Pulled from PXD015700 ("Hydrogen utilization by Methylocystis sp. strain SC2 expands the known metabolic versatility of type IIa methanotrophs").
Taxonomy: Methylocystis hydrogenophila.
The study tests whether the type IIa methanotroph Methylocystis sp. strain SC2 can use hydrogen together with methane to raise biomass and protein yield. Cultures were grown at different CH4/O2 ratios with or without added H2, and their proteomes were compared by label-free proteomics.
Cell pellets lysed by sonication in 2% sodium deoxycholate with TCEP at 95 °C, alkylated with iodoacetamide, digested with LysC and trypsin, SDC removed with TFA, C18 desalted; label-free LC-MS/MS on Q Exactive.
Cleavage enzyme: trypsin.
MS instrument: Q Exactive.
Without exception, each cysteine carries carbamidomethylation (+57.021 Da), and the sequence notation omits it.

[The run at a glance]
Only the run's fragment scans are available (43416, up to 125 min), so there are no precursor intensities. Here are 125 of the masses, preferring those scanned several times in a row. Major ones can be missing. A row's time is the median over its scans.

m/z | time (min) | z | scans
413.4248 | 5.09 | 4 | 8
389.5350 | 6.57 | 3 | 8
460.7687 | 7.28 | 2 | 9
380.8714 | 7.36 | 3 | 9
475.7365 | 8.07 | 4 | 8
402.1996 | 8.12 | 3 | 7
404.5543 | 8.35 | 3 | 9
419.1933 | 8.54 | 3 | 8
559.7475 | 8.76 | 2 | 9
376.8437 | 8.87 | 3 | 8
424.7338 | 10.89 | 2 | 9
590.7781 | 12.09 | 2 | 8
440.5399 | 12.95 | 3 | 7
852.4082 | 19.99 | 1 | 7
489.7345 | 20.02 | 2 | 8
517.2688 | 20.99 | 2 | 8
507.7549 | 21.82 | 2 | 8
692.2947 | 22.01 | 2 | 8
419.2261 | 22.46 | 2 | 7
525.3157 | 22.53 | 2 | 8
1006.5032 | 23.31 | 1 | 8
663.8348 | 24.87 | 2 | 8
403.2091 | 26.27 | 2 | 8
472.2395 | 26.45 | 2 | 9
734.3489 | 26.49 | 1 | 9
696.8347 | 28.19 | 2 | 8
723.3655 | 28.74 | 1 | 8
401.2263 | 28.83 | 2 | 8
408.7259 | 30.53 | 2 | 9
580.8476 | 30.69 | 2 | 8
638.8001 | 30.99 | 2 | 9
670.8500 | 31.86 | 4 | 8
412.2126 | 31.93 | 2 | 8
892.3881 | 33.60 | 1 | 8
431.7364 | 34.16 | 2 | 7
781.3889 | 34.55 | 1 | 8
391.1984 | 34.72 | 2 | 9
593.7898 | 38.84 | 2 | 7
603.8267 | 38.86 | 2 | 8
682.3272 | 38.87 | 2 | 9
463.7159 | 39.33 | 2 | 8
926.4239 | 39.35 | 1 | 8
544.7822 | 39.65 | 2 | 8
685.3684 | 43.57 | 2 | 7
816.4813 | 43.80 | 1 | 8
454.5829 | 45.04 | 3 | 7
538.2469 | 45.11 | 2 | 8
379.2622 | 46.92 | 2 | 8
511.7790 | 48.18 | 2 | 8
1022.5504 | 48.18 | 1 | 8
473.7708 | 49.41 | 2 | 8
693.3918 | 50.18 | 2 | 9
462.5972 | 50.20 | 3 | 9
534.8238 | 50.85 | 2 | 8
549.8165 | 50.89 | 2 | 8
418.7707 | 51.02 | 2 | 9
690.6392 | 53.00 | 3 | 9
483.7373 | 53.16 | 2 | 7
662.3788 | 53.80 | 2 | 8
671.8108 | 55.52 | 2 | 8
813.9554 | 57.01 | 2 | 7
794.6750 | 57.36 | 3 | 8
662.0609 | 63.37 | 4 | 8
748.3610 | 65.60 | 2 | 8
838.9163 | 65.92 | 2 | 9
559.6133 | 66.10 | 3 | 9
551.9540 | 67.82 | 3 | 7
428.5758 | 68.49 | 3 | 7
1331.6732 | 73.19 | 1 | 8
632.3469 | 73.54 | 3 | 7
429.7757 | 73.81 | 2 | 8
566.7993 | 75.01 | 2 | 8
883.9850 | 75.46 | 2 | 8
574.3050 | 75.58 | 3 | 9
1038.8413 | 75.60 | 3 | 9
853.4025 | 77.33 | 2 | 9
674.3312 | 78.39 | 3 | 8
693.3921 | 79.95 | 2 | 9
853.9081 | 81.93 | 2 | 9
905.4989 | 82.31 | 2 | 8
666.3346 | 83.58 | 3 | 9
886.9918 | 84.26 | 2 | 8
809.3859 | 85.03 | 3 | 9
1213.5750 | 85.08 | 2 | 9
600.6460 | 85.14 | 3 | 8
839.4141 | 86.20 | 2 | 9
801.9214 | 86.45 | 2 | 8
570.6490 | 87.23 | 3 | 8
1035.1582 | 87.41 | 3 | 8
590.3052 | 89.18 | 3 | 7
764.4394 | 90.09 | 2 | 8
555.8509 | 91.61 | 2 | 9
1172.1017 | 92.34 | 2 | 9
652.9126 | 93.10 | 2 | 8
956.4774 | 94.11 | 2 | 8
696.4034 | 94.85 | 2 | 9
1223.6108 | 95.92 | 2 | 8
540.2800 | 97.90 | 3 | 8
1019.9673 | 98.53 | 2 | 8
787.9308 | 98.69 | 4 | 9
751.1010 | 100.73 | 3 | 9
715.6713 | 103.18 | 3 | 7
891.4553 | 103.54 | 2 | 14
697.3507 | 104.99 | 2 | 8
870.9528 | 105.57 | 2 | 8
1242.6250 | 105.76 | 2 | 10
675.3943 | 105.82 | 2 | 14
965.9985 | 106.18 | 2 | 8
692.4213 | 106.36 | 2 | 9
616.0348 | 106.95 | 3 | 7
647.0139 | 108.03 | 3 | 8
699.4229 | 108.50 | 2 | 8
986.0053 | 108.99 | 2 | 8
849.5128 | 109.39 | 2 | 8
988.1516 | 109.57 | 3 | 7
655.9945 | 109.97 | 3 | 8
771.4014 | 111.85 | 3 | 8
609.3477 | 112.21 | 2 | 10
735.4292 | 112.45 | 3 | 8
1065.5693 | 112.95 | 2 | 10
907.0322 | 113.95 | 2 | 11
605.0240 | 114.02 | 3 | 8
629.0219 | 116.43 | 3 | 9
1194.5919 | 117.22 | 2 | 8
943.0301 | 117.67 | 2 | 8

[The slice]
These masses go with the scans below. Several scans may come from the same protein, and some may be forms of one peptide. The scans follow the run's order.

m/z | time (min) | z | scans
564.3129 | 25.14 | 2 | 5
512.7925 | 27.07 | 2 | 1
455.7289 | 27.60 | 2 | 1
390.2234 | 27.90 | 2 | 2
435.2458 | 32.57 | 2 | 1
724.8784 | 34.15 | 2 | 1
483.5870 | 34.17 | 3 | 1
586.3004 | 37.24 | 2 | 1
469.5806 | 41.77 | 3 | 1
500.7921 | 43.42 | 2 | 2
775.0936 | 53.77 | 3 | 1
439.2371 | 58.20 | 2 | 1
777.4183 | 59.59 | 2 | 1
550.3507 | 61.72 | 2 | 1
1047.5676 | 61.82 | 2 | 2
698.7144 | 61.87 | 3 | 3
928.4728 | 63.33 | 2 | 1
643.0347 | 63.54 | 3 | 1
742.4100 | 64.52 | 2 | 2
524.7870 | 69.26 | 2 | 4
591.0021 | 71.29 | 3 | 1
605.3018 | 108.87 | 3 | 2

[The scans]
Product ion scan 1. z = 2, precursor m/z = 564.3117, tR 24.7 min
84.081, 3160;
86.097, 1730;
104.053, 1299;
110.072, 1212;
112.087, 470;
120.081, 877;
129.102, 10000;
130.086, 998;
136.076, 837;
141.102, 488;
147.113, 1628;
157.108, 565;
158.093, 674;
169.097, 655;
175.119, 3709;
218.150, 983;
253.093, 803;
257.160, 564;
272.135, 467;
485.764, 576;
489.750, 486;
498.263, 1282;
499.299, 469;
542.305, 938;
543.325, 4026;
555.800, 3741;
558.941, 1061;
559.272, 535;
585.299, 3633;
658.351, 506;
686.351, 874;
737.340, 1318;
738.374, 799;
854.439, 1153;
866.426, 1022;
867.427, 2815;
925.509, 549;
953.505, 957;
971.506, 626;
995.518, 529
Ranked matches:
  RALEDTPAVR, 99%
Source protein: Large ribosomal subunit protein uL30 (rpmD, A0A3G8M686, Methylocystis rosea)
Peak identities:
- 543.325: y5
- 555.800: parent-NH3 2+
- 175.119: y1
- 585.299: b5
- 86.097: Imm-L/I
- 854.439: b8
- 953.505: b9
- 686.351: b6
- 158.093: y1-NH3
- 157.108: y1-H2O
- 257.160: y2-NH3
- 925.509: a9
- 658.351: y6
- 112.087: Imm-R-NH3

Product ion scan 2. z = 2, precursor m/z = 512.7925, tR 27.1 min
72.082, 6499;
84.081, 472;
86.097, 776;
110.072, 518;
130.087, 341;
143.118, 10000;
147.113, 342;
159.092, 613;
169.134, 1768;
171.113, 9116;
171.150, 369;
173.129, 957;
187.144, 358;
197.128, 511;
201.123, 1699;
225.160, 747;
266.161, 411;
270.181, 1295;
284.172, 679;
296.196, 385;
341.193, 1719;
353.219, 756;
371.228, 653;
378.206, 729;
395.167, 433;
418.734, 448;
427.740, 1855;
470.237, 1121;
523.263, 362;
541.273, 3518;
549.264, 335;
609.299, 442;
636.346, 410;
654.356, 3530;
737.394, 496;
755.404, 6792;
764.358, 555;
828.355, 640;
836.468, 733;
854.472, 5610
Ranked matches:
  AVVTLAEGHK, 99%
Source protein: Large ribosomal subunit protein uL23 (rplW, A0ABX6EIG2, Methylocystis rosea)
Peak identities:
- 143.118: a2
- 171.113: b2
- 755.404: y7
- 72.082: Imm-V
- 854.472: y8
- 654.356: y6
- 541.273: y5
- 427.740: y8 2+
- 341.193: y3
- 201.123: int VT
- 270.181: b3
- 470.237: y4
- 173.129: int VT-CO
- 86.097: Imm-L/I
- 353.219: b4-H2O
- 836.468: y8-H2O
- 378.206: y7 2+
- 284.172: y2
- 371.228: b4
- 110.072: Imm-H
- 737.394: y7-H2O
- 84.081: Imm-K-NH3
- 418.734: y8-H2O 2+
- 395.167: int AEGH
- 266.161: y2-H2O
- 636.346: y6-H2O
- 523.263: y5-H2O
- 147.113: y1
- 130.087: y1-NH3

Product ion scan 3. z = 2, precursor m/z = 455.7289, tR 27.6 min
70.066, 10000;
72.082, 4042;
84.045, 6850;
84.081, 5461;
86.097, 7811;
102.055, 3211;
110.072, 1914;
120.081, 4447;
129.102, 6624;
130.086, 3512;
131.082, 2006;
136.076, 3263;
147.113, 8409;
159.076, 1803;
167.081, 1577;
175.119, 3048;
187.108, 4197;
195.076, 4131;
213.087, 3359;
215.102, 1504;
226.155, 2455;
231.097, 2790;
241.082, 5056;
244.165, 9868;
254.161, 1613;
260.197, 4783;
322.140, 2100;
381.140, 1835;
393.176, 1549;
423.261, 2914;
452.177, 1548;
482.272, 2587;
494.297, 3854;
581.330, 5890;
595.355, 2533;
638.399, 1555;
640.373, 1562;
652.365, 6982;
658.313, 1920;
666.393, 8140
Ranked matches:
  EEASAYIK, 99%
Source protein: DNA polymerase I (polA, A0ABX6EL63, Methylocystis rosea)
Peak identities:
- 147.113: y1
- 86.097: Imm-L/I
- 652.365: y6
- 84.045: Imm-E-H2O
- 129.102: y1-H2O
- 581.330: y5
- 84.081: Imm-K-NH3
- 241.082: b2-H2O
- 260.197: y2
- 494.297: y4
- 130.086: y1-NH3
- 136.076: Imm-Y
- 102.055: a1
- 423.261: y3
- 231.097: a2
- 322.140: int SAY
- 393.176: int ASAY

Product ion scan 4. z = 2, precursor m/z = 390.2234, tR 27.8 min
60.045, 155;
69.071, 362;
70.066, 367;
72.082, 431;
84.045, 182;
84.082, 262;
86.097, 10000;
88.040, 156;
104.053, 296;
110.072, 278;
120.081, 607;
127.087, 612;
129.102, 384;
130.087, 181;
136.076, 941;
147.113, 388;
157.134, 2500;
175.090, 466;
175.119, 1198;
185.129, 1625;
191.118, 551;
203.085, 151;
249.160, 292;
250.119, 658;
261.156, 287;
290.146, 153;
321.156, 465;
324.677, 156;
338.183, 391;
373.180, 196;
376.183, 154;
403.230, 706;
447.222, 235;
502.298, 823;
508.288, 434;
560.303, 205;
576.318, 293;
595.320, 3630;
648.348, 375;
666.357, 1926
Ranked matches:
  LAISGYR, 35%
  ALSAVYR, 10%
Peak identities under the best match:
- 86.097: Imm-L/I
- 595.320: y5
- 157.134: a2
- 666.357: y6
- 185.129: b2
- 175.119: y1
- 136.076: Imm-Y
- 321.156: y2-NH3
- 338.183: y2
- 648.348: y6-H2O
- 324.677: y6-H2O 2+
- 60.045: Imm-S

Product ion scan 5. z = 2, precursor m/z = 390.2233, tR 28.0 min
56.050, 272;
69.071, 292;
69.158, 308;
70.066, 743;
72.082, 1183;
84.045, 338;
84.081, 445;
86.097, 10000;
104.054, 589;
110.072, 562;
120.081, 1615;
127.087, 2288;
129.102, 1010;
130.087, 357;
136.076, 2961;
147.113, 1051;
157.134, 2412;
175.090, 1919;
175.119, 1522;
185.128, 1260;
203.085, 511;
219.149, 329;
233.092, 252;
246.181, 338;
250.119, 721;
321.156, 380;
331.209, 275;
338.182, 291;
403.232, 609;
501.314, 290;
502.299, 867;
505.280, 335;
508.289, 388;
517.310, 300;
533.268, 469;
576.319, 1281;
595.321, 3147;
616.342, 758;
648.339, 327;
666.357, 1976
Ranked matches:
  LAISGYR, 40%
  ALSAVYR, 15%
Peak identities under the best match:
- 86.097: Imm-L/I
- 595.321: y5
- 136.076: Imm-Y
- 157.134: a2
- 666.357: y6
- 175.119: y1
- 185.128: b2
- 321.156: y2-NH3
- 338.182: y2

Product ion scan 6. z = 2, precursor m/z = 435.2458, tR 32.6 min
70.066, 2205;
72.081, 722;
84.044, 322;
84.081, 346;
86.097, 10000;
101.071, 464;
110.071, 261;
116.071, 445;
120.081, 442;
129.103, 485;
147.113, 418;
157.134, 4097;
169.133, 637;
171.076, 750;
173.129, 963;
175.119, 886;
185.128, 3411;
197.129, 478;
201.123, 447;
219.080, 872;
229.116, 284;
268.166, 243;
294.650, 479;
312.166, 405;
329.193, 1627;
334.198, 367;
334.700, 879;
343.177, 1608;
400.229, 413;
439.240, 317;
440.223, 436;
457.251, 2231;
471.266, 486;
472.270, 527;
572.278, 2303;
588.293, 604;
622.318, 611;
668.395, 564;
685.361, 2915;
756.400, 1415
Ranked matches:
  LALDQPGR, 99%
Source protein: Alpha/beta hydrolase (F7D13_09700, A0ABX6EI92, Methylocystis rosea)
Peak identities:
- 86.097: Imm-L/I
- 157.134: a2
- 185.128: b2
- 685.361: y6
- 572.278: y5
- 457.251: y4
- 70.066: Imm-P
- 329.193: y3
- 756.400: y7
- 175.119: y1
- 101.071: Imm-Q
- 201.123: int LD-CO
- 440.223: y4-NH3
- 312.166: y3-NH3
- 84.044: Imm-Q-NH3
- 439.240: y4-H2O
- 229.116: int LD

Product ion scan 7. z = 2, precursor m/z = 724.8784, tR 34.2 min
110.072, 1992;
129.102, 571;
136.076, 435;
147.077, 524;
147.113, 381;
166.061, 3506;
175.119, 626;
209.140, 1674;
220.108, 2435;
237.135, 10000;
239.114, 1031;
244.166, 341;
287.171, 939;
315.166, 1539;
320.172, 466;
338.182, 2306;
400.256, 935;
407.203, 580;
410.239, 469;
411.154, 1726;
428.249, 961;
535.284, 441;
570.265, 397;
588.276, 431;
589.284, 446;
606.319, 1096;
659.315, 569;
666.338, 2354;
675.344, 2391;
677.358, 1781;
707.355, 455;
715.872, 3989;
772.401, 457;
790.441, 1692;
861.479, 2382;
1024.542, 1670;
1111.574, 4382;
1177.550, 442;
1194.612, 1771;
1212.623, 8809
Ranked matches:
  VHTSYALAATTTGR, 99%
Source protein: DNA polymerase I (polA, A0ABX6EL63, Methylocystis rosea)
Peak identities:
- 237.135: b2
- 1212.623: y12
- 1111.574: y11
- 715.872: parent-H2O 2+
- 675.344: y13 2+
- 861.479: y9
- 666.338: y13-H2O 2+
- 338.182: b3
- 110.072: Imm-H
- 677.358: y7
- 1194.612: y12-H2O
- 790.441: y8
- 209.140: a2
- 1024.542: y10
- 606.319: y6
- 239.114: int HT
- 175.119: y1
- 407.203: b4-H2O
- 659.315: b6
- 320.172: b3-H2O
- 772.401: b7
- 535.284: y5
- 136.076: Imm-Y
- 588.276: b5
- 570.265: b5-H2O

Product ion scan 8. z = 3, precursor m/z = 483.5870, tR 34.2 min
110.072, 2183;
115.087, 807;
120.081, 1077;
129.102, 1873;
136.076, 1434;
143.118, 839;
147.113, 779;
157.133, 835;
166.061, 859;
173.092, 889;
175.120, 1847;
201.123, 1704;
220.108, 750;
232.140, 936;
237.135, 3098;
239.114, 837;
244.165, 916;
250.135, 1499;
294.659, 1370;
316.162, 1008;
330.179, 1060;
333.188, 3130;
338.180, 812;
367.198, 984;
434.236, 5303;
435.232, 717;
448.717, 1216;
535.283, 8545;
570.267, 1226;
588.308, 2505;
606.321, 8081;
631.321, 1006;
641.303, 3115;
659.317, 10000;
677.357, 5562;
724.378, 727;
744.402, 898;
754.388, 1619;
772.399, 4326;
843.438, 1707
The same neutral mass as scan 7, in a different charge state and at about the same time. Shared peaks include that scan's b2, b3, b6, b7, y1, y5, y6 and y7.
Ranked matches:
  VHTSYALAATTTGR, 99%
Source protein: DNA polymerase I (polA, A0ABX6EL63, Methylocystis rosea)
Peak identities:
- 659.317: b6
- 535.283: y5
- 606.321: y6
- 677.357: y7
- 434.236: y4
- 772.399: b7
- 333.188: y3
- 641.303: b6-H2O
- 237.135: b2
- 588.308: y6-H2O
- 110.072: Imm-H
- 175.120: y1
- 843.438: b8
- 754.388: b7-H2O
- 136.076: Imm-Y
- 294.659: y6-H2O 2+
- 570.267: b5-H2O
- 330.179: y7-H2O 2+
- 316.162: y3-NH3
- 631.321: a6
- 232.140: y2
- 744.402: a7
- 173.092: int AT
- 239.114: int HT
- 338.180: b3

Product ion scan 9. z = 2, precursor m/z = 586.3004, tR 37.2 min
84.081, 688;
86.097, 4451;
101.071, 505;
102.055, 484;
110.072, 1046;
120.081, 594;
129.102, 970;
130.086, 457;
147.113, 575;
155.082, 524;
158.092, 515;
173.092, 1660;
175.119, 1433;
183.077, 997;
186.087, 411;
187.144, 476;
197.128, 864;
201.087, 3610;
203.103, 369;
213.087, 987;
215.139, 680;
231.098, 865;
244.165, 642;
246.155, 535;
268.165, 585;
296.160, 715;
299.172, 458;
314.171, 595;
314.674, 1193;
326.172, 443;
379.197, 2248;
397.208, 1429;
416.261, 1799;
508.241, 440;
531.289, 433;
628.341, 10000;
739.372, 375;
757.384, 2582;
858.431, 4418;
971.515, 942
Ranked matches:
  EALTEPDAVAR, 99%
Source protein: DNA polymerase I (polA, A0ABX6EL63, Methylocystis rosea)
Peak identities:
- 628.341: y6
- 86.097: Imm-L/I
- 858.431: y8
- 201.087: b2
- 757.384: y7
- 379.197: y7 2+
- 416.261: y4
- 173.092: a2
- 175.119: y1
- 397.208: b4-H2O
- 314.674: y6 2+
- 183.077: b2-H2O
- 213.087: int PD
- 971.515: y9
- 231.098: int TE
- 197.128: int LT-H2O
- 296.160: b3-H2O
- 215.139: int LT
- 314.171: b3
- 246.155: y2
- 158.092: y1-NH3
- 102.055: a1
- 187.144: int LT-CO
- 531.289: y5
- 739.372: y7-H2O
- 203.103: int TE-CO

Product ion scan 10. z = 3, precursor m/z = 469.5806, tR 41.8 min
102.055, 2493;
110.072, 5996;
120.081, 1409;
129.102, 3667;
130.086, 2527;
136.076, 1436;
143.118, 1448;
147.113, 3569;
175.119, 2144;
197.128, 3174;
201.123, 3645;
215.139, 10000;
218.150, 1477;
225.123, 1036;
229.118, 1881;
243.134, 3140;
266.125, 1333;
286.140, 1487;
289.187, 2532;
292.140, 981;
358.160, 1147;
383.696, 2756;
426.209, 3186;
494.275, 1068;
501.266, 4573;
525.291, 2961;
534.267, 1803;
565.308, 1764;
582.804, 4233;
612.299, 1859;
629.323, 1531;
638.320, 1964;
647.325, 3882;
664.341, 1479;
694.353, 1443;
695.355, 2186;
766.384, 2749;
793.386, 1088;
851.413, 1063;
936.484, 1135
Ranked matches:
  LEDLGLHQPDAAK, 99%
Source protein: DNA polymerase I (polA, A0ABX6EL63, Methylocystis rosea)
Peak identities:
- 215.139: a2
- 110.072: Imm-H
- 501.266: y5
- 582.804: y11 2+
- 647.325: y12 2+
- 129.102: y1-H2O
- 201.123: y2-NH3
- 147.113: y1
- 243.134: b2
- 525.291: y10 2+
- 383.696: y7 2+
- 766.384: y7
- 289.187: y3
- 130.086: y1-NH3
- 102.055: Imm-E
- 638.320: y12-H2O 2+
- 229.118: int DL
- 612.299: y6-NH3
- 629.323: y6
- 286.140: int DLG
- 218.150: y2
- 266.125: int HQ
- 358.160: b3
- 936.484: y9
- 225.123: b2-H2O

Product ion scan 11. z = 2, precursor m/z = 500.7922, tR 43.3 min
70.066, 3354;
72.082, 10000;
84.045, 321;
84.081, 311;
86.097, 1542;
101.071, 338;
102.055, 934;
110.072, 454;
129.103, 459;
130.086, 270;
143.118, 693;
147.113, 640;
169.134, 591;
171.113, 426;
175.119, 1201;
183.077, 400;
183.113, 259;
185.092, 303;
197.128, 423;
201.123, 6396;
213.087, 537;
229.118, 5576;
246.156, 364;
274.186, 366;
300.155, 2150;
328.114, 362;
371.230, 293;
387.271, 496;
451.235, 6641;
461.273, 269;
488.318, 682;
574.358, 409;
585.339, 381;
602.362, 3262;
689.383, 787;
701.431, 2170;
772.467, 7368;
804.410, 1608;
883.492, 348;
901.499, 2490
Ranked matches:
  VEAVNTLVR, 99%
Source protein: Large ribosomal subunit protein uL23 (rplW, A0ABX6EIG2, Methylocystis rosea)
Peak identities:
- 72.082: Imm-V
- 772.467: y7
- 201.123: a2
- 229.118: b2
- 602.362: y5
- 701.431: y6
- 300.155: b3
- 86.097: Imm-L/I
- 175.119: y1
- 102.055: Imm-E
- 143.118: int AV-CO
- 488.318: y4
- 387.271: y3
- 171.113: int AV
- 585.339: y5-NH3
- 274.186: y2
- 883.492: y8-H2O
- 84.045: Imm-E-H2O

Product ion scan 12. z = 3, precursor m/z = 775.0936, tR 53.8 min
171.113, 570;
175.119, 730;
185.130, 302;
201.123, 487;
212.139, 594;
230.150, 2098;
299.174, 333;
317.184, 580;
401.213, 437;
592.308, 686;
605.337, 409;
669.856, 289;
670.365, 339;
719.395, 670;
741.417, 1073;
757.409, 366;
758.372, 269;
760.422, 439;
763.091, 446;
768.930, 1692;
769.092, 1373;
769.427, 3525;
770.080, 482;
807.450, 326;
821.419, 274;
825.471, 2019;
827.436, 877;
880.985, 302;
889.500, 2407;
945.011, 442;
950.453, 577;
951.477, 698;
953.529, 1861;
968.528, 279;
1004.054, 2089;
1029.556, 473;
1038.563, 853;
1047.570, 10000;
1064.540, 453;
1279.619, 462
Ranked matches:
  TKSTQQIVVEQIGSPIGRPER, 99%
Source protein: Large ribosomal subunit protein uL30 (rpmD, A0A3G8M686, Methylocystis rosea)
Peak identities:
- 1047.570: y19 2+
- 769.427: parent-NH3 3+
- 889.500: y16 2+
- 230.150: b2
- 1004.054: y18 2+
- 825.471: y15 2+
- 953.529: y17 2+
- 768.930: y14 2+
- 769.092: parent-H2O 3+
- 741.417: y20 3+
- 1038.563: y19-H2O 2+
- 175.119: y1
- 719.395: y13 2+
- 212.139: b2-H2O
- 317.184: b3
- 171.113: int IG
- 945.011: y17-NH3 2+
- 760.422: y14-NH3 2+
- 401.213: y3
- 605.337: y11 2+
- 299.174: b3-H2O
- 807.450: y7-NH3
- 880.985: y16-NH3 2+
- 669.856: y12 2+
- 968.528: y9

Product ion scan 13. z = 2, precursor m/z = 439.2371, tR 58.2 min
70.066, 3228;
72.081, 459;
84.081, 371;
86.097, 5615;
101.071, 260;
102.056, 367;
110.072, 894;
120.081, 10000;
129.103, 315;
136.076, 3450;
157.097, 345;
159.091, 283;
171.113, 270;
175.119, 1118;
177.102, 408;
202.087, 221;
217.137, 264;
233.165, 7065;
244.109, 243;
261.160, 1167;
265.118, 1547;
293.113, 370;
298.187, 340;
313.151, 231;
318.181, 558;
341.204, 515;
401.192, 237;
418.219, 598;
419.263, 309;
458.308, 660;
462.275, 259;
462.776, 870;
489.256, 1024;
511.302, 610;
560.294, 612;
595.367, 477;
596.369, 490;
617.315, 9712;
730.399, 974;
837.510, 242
Ranked matches:
  FLGAAGWR, 60%
  FIGAAGWR, 35%
Source protein: DNA polymerase I (polA, A0ABX6EL63, Methylocystis rosea)
Peak identities under the best match:
- 120.081: Imm-F
- 617.315: y6
- 233.165: a2
- 86.097: Imm-L/I
- 261.160: b2
- 175.119: y1
- 489.256: y4
- 730.399: y7
- 560.294: y5
- 418.219: y3
- 318.181: b3
- 159.091: Imm-W
- 171.113: int LG
- 244.109: int GW
- 401.192: y3-NH3

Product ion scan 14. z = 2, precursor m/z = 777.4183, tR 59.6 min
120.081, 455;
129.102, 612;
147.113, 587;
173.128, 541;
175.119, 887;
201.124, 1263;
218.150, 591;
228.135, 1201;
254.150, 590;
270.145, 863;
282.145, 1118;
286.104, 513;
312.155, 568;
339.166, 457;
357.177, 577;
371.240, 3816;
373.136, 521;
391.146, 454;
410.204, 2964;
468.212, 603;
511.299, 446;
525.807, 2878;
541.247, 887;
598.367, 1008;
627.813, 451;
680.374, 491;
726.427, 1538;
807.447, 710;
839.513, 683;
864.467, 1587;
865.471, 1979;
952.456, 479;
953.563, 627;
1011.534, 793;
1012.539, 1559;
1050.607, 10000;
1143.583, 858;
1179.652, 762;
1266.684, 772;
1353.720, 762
Ranked matches:
  LSSSEPNLQNIPVR, 99%
Source protein: DNA polymerase I (polA, A0ABX6EL63, Methylocystis rosea)
Peak identities:
- 1050.607: y9
- 371.240: y3
- 525.807: y9 2+
- 726.427: y6
- 201.124: b2
- 228.135: int NL
- 598.367: y5
- 175.119: y1
- 270.145: b3-H2O
- 1266.684: y11
- 1179.652: y10
- 1353.720: y12
- 839.513: y7
- 953.563: y8
- 357.177: b4-H2O
- 173.128: a2
- 680.374: int PNLQNI
- 391.146: int SSSE

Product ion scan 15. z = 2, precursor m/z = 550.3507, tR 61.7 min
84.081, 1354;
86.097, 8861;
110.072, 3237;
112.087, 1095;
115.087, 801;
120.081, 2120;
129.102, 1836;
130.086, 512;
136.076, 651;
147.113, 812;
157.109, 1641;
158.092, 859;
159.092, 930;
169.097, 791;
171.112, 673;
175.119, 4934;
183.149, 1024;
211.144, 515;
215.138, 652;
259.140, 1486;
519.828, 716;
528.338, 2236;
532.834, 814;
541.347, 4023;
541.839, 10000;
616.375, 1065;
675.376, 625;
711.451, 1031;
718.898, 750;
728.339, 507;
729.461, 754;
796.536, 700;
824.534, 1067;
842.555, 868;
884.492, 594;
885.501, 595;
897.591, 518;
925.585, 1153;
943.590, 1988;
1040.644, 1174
Ranked matches:
  RTLLGLGLTR, 99%
Source protein: Large ribosomal subunit protein uL30 (rpmD, A0A3G8M686, Methylocystis rosea)
Peak identities:
- 541.839: parent-NH3 2+
- 86.097: Imm-L/I
- 175.119: y1
- 541.347: b5
- 943.590: y9
- 157.109: y1-H2O
- 259.140: y2-NH3
- 925.585: b9
- 112.087: Imm-R-NH3
- 824.534: b8
- 616.375: y6
- 711.451: b7
- 842.555: y8
- 158.092: y1-NH3
- 729.461: y7
- 796.536: a8
- 171.112: int LG
- 215.138: int TL
- 897.591: a9

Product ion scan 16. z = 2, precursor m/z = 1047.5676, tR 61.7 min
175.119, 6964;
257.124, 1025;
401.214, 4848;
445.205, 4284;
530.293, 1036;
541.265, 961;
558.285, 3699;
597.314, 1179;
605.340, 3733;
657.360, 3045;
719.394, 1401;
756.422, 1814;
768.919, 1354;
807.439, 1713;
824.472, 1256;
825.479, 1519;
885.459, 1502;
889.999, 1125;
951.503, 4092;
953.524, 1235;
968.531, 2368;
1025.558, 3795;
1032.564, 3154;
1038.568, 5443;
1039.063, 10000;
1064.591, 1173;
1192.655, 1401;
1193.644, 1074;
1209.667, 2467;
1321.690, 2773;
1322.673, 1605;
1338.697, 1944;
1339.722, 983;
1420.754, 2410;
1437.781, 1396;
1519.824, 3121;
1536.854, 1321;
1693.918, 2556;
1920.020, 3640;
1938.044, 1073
Against scan 12, the neutral mass is about 229.14 Da lighter. The peaks in common include that scan's y1, y3, y9, y11 2+, y13 2+, y14 2+, y15 2+ and y17 2+.
Ranked matches:
  STQQIVVEQIGSPIGRPER, 99%
Source protein: Large ribosomal subunit protein uL30 (rpmD, A0A3G8M686, Methylocystis rosea)
Peak identities:
- 1039.063: parent-NH3 2+
- 175.119: y1
- 1038.568: parent-H2O 2+
- 401.214: y3
- 445.205: b4
- 951.503: y9-NH3
- 605.340: y11 2+
- 558.285: b5
- 1920.020: b18
- 1519.824: b15-H2O
- 657.360: b6
- 1321.690: y12-NH3
- 1693.918: b16
- 1209.667: y11
- 1420.754: y13-NH3
- 968.531: y9
- 1338.697: y12
- 756.422: b7
- 807.439: y7-NH3
- 825.479: y15 2+
- 885.459: b8
- 719.394: y13 2+
- 1192.655: y11-NH3
- 1437.781: y13
- 768.919: y14 2+
- 1536.854: y14
- 824.472: y7
- 953.524: y17 2+
- 597.314: y5-NH3
- 1064.591: y10-NH3
- 530.293: a5
- 257.124: int QQ
- 541.265: b5-NH3

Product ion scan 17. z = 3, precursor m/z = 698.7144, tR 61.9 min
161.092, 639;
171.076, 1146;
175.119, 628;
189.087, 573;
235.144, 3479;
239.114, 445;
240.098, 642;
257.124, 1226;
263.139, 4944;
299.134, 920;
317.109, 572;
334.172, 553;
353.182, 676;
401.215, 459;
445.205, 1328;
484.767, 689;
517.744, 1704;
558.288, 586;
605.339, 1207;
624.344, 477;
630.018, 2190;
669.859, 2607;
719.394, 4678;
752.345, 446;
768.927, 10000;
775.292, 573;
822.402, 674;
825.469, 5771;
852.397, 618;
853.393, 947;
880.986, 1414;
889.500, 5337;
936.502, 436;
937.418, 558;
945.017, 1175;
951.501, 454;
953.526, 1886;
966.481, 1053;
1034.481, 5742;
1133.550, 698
The same neutral mass as scan 16, at another charge and at about the same time. Recurring here: scan 16's b5, y1, y3, y11 2+, y13 2+, y14 2+, y15 2+ and y17 2+.
Ranked matches:
  STQQIVVEQIGSPIGRPER, 99%
Source protein: Large ribosomal subunit protein uL30 (rpmD, A0A3G8M686, Methylocystis rosea)
Peak identities:
- 768.927: y14 2+
- 825.469: y15 2+
- 889.500: y16 2+
- 719.394: y13 2+
- 669.859: y12 2+
- 953.526: y17 2+
- 880.986: y16-NH3 2+
- 445.205: b4
- 257.124: int QQ
- 605.339: y11 2+
- 945.017: y17-NH3 2+
- 171.076: b2-H2O
- 299.134: b3-H2O
- 484.767: y9 2+
- 161.092: a2
- 175.119: y1
- 558.288: b5
- 189.087: b2
- 401.215: y3
- 951.501: y9-NH3

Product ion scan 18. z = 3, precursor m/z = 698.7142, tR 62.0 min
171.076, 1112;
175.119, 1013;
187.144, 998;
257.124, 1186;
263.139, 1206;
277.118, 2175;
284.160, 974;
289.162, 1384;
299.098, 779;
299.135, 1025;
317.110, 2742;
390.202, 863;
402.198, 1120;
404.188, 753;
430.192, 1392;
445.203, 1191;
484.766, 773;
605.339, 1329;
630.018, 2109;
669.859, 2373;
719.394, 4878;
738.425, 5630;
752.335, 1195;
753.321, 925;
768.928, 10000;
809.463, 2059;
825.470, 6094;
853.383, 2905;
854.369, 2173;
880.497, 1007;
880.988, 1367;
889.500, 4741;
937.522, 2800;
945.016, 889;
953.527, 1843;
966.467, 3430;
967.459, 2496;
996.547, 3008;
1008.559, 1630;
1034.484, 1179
Same neutral mass as scan 16, in a different charge state and at about the same time. Recurring here: scan 16's b4, y1, y11 2+, y13 2+, y14 2+, y15 2+ and y17 2+.
Ranked matches:
  STQQIVVEQIGSPIGRPER, 99%
Source protein: Large ribosomal subunit protein uL30 (rpmD, A0A3G8M686, Methylocystis rosea)
Peak identities:
- 768.928: y14 2+
- 825.470: y15 2+
- 719.394: y13 2+
- 889.500: y16 2+
- 669.859: y12 2+
- 953.527: y17 2+
- 880.988: y16-NH3 2+
- 605.339: y11 2+
- 445.203: b4
- 257.124: int QQ
- 171.076: b2-H2O
- 299.135: b3-H2O
- 175.119: y1
- 880.497: y16-H2O 2+
- 945.016: y17-NH3 2+
- 484.766: y9 2+

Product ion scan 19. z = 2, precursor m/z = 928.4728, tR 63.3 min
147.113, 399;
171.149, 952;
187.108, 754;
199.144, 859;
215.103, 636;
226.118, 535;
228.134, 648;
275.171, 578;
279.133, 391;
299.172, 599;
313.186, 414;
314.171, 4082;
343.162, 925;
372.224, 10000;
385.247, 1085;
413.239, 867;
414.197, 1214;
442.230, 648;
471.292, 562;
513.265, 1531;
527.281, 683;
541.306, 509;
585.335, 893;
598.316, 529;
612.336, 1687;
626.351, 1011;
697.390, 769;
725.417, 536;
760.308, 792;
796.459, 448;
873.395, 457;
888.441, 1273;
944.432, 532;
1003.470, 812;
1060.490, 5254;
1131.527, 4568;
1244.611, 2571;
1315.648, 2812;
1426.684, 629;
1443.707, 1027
Ranked matches:
  VVDVQALAGDSTDNVPGAK, 99%
Source protein: DNA polymerase I (polA, A0ABX6EL63, Methylocystis rosea)
Peak identities:
- 372.224: y4
- 1060.490: y11
- 1131.527: y12
- 314.171: b3
- 1315.648: y14
- 1244.611: y13
- 612.336: b6
- 888.441: y9
- 414.197: int DVQA
- 385.247: a4
- 1443.707: y15
- 171.149: a2
- 343.162: int DVQ
- 585.335: y6
- 413.239: b4
- 199.144: b2
- 1003.470: y10
- 187.108: int VD-CO
- 228.134: int VQ
- 442.230: int VDVQ
- 215.103: int VD
- 1426.684: y15-NH3
- 299.172: int VQA
- 275.171: y3
- 471.292: y5
- 725.417: b7
- 226.118: int PGA
- 796.459: b8
- 313.186: int QAL
- 147.113: y1

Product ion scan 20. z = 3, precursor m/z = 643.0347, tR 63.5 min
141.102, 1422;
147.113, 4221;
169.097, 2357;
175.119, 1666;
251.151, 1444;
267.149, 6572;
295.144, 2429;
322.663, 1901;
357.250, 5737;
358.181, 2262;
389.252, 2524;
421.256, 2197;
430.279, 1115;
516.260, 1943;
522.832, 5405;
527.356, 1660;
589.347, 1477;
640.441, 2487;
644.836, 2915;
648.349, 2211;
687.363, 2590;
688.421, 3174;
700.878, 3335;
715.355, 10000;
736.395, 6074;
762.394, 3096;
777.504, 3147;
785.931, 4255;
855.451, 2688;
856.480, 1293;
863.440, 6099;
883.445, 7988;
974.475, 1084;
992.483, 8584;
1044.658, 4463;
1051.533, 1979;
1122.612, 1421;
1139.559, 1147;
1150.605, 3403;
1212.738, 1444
Ranked matches:
  RVMEQAPAPAVHLAVPLK, 99%
Source protein: DNA polymerase I (polA, A0ABX6EL63, Methylocystis rosea)
Peak identities:
- 715.355: b6
- 883.445: b8
- 736.395: b14 2+
- 357.250: y3
- 522.832: y10 2+
- 1044.658: y10
- 785.931: b15 2+
- 147.113: y1
- 1150.605: b11
- 700.878: b13 2+
- 777.504: y7
- 855.451: a8
- 687.363: a6
- 389.252: y7 2+
- 640.441: y6
- 169.097: int AP
- 358.181: b6 2+
- 421.256: int AVHL
- 1051.533: b10
- 516.260: b4
- 322.663: b5 2+
- 527.356: y5
- 589.347: int PAVHLA
- 251.151: int HL
- 1212.738: y12
- 141.102: int AP-CO
- 1122.612: a11

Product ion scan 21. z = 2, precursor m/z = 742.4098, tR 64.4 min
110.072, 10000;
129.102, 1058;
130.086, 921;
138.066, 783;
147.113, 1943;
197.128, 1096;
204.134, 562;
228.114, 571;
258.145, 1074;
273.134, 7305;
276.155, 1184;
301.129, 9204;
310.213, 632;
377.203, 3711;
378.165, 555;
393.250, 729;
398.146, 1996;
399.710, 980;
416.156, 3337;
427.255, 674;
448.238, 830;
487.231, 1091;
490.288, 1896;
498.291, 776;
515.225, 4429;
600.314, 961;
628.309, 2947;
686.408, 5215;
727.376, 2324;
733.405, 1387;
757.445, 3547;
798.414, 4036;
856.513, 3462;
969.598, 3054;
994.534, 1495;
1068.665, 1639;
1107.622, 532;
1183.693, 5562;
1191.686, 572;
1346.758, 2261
Ranked matches:
  HYDVIVAPVITEK, 99%
Source protein: Large ribosomal subunit protein uL23 (rplW, A0ABX6EIG2, Methylocystis rosea)
Peak identities:
- 110.072: Imm-H
- 301.129: b2
- 273.134: a2
- 1183.693: y11
- 686.408: y6
- 515.225: b4
- 798.414: b7
- 377.203: y3
- 757.445: y7
- 856.513: y8
- 416.156: b3
- 969.598: y9
- 628.309: b5
- 727.376: b6
- 1346.758: y12
- 398.146: b3-H2O
- 147.113: y1
- 490.288: y4
- 1068.665: y10
- 994.534: b9
- 733.405: parent-H2O 2+
- 276.155: y2
- 197.128: int PV
- 487.231: a4
- 258.145: y2-H2O
- 129.102: y1-H2O
- 399.710: b7 2+
- 600.314: a5
- 130.086: y1-NH3
- 448.238: b8 2+
- 427.255: int DVIV
- 310.213: int PVI
- 378.165: int YDV
- 1107.622: b10

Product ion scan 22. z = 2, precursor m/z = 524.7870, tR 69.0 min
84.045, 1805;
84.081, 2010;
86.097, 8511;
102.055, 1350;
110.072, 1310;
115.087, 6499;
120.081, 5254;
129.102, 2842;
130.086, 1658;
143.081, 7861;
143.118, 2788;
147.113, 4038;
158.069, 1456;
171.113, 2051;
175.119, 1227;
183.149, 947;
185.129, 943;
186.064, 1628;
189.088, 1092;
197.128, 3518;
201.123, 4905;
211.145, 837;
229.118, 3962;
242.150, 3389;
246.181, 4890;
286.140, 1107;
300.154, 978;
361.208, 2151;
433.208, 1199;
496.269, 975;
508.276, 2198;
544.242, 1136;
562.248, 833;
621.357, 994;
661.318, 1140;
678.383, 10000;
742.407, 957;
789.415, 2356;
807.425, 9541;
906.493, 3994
Ranked matches:
  AAVEGLFDVK, 99%
Source protein: Large ribosomal subunit protein uL23 (rplW, A0ABX6EIG2, Methylocystis rosea)
Peak identities:
- 678.383: y6
- 807.425: y7
- 86.097: Imm-L/I
- 143.081: b2
- 115.087: a2
- 120.081: Imm-F
- 201.123: int VE-CO
- 246.181: y2
- 147.113: y1
- 906.493: y8
- 229.118: int VE
- 242.150: b3
- 129.102: y1-H2O
- 143.118: int AV-CO
- 789.415: y7-H2O
- 508.276: y4
- 361.208: y3
- 171.113: int AV
- 84.081: Imm-K-NH3
- 84.045: Imm-E-H2O
- 130.086: y1-NH3
- 102.055: Imm-E
- 433.208: int GLFD
- 286.140: int VEG
- 621.357: y5
- 300.154: int AVE

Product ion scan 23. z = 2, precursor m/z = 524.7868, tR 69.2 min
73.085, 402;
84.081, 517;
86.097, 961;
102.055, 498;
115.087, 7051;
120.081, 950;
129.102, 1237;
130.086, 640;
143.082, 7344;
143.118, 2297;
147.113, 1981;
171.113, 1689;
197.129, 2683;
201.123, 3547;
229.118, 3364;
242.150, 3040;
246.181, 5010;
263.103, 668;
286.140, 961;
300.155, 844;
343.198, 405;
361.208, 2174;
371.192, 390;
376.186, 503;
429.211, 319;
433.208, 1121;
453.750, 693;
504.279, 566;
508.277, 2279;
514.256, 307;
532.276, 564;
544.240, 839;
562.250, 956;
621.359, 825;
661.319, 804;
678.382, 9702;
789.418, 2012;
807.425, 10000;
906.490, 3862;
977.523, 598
The same precursor as scan 22 and at about the same time. The peaks in common include scan 22's y1, y2, y3, y4, y5, y6, y7 and y8.
Ranked matches:
  AAVEGLFDVK, 99%
Source protein: Large ribosomal subunit protein uL23 (rplW, A0ABX6EIG2, Methylocystis rosea)
Peak identities:
- 807.425: y7
- 678.382: y6
- 143.082: b2
- 115.087: a2
- 246.181: y2
- 906.490: y8
- 201.123: int VE-CO
- 229.118: int VE
- 242.150: b3
- 143.118: int AV-CO
- 508.277: y4
- 361.208: y3
- 789.418: y7-H2O
- 147.113: y1
- 171.113: int AV
- 129.102: y1-H2O
- 433.208: int GLFD
- 86.097: Imm-L/I
- 286.140: int VEG
- 120.081: Imm-F
- 300.155: int AVE
- 621.359: y5
- 453.750: y8 2+
- 263.103: int FD
- 130.086: y1-NH3
- 977.523: y9
- 84.081: Imm-K-NH3
- 376.186: int LFD
- 102.055: Imm-E
- 343.198: y3-H2O
- 371.192: b4

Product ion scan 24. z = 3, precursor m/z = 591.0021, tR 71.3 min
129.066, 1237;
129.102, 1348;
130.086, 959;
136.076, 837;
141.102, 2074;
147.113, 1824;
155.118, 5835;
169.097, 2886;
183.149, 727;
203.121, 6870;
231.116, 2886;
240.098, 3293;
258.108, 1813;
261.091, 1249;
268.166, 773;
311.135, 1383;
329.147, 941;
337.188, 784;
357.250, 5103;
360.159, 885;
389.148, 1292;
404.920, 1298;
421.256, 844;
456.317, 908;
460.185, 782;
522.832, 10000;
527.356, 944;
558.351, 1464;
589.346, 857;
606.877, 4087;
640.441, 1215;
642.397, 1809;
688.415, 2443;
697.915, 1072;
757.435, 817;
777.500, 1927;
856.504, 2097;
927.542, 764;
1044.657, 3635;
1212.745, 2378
Compared with scan 20, this peptide measures about 156.10 Da lighter. Recurring here: that scan's y1, y3, y5, y6, y7, y10, y10 2+ and y12. Moved by the same mass: scan 20's b4 to 360.159 (b3 here).
Ranked matches:
  VMEQAPAPAVHLAVPLK, 99%
Source protein: DNA polymerase I (polA, A0ABX6EL63, Methylocystis rosea)
Peak identities:
- 522.832: y10 2+
- 203.121: a2
- 357.250: y3
- 606.877: y12 2+
- 1044.657: y10
- 240.098: int EQ-H2O
- 169.097: int AP
- 231.116: b2
- 1212.745: y12
- 141.102: int AP-CO
- 777.500: y7
- 147.113: y1
- 258.108: int EQ
- 642.397: y13 2+
- 558.351: y11 2+
- 311.135: int EQA-H2O
- 129.102: y1-H2O
- 389.148: int MEQ
- 261.091: int ME
- 640.441: y6
- 697.915: y14-NH3 2+
- 130.086: y1-NH3
- 527.356: y5
- 329.147: int EQA
- 456.317: y4
- 360.159: b3
- 589.346: int PAVHLA
- 421.256: int AVHL
- 337.188: int APAP
- 460.185: int MEQA
- 268.166: int PAV

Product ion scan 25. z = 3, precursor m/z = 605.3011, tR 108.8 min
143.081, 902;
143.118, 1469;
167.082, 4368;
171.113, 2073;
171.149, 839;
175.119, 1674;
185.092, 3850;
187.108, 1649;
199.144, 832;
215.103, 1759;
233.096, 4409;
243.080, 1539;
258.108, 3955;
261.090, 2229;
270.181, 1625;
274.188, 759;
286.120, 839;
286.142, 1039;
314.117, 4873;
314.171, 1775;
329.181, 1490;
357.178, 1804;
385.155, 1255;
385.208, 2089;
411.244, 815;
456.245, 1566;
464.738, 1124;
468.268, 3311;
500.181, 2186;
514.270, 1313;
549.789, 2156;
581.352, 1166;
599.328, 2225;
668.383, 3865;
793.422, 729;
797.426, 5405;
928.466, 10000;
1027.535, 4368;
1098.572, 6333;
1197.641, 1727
Ranked matches:
  EMAADVVAVMESLGHVR, 99%
Source protein: Alpha/beta hydrolase (F7D13_09700, A0ABX6EI92, Methylocystis rosea)
Peak identities:
- 928.466: y8
- 1098.572: y10
- 797.426: y7
- 314.117: b3-H2O
- 233.096: a2
- 1027.535: y9
- 258.108: int AAD
- 668.383: y6
- 468.268: y4
- 261.090: b2
- 599.328: y11 2+
- 500.181: b5-H2O
- 549.789: y10 2+
- 385.208: int ADVV
- 171.113: int VA
- 357.178: int AADV
- 314.171: int DVV
- 215.103: int DV
- 1197.641: y11
- 175.119: y1
- 187.108: int DV-CO
- 270.181: int VVA
- 243.080: b2-H2O
- 143.118: int VA-CO
- 514.270: y9 2+
- 385.155: b4-H2O
- 581.352: y5
- 464.738: y8 2+
- 286.142: int ADV
- 143.081: int AA
- 171.149: int VV-CO
- 199.144: int VV
- 411.244: y3
- 274.188: y2

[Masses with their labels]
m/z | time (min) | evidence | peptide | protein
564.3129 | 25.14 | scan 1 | RALEDTPAVR | rpmD
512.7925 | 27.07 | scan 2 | AVVTLAEGHK | rplW
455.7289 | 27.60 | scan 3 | EEASAYIK | polA
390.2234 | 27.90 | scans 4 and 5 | LAISGYR (only a guess) | -
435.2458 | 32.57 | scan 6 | LALDQPGR | Alpha/beta hydrolase (A0ABX6EI92)
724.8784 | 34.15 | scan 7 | VHTSYALAATTTGR | polA
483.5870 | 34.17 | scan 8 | VHTSYALAATTTGR | polA
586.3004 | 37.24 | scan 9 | EALTEPDAVAR | polA
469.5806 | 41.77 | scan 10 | LEDLGLHQPDAAK | polA
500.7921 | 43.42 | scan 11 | VEAVNTLVR | rplW
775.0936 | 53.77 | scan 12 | TKSTQQIVVEQIGSPIGRPER | rpmD
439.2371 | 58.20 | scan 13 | FLGAAGWR (I or L uncertain) | polA
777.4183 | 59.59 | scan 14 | LSSSEPNLQNIPVR | polA
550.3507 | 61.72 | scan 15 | RTLLGLGLTR | rpmD
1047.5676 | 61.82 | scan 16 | STQQIVVEQIGSPIGRPER | rpmD
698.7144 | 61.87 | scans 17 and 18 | STQQIVVEQIGSPIGRPER | rpmD
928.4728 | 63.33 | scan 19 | VVDVQALAGDSTDNVPGAK | polA
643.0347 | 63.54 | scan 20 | RVMEQAPAPAVHLAVPLK | polA
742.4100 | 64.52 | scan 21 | HYDVIVAPVITEK | rplW
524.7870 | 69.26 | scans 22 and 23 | AAVEGLFDVK | rplW
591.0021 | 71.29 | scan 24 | VMEQAPAPAVHLAVPLK | polA
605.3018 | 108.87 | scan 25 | EMAADVVAVMESLGHVR | Alpha/beta hydrolase (A0ABX6EI92)

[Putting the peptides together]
- Scans 1, 12, 15, 16, 17 and 18: 4 peptides of Large ribosomal subunit protein uL30 (rpmD, A0A3G8M686, Methylocystis rosea). These scans cover residues 2-22, 25-34 and 39-48 of its 69 residues.
- Scans 2, 11, 21, 22 and 23: 4 peptides of Large ribosomal subunit protein uL23 (rplW, A0ABX6EIG2, Methylocystis rosea). These scans cover residues 7-19, 44-62 and 82-91 of its 98 residues.
- Scans 3, 7, 8, 9, 10, 13, 14, 19, 20 and 24: 9 peptides of DNA polymerase I (polA, A0ABX6EL63, Methylocystis rosea). These scans cover residues 200-218, 252-262, 282-294, 328-335, 720-747, 847-854 and 967-984 of its 997 residues.
- Scans 6 and 25: 2 peptides of Alpha/beta hydrolase (F7D13_09700, A0ABX6EI92, Methylocystis rosea). These scans cover residues 86-102 and 118-125 of its 294 residues.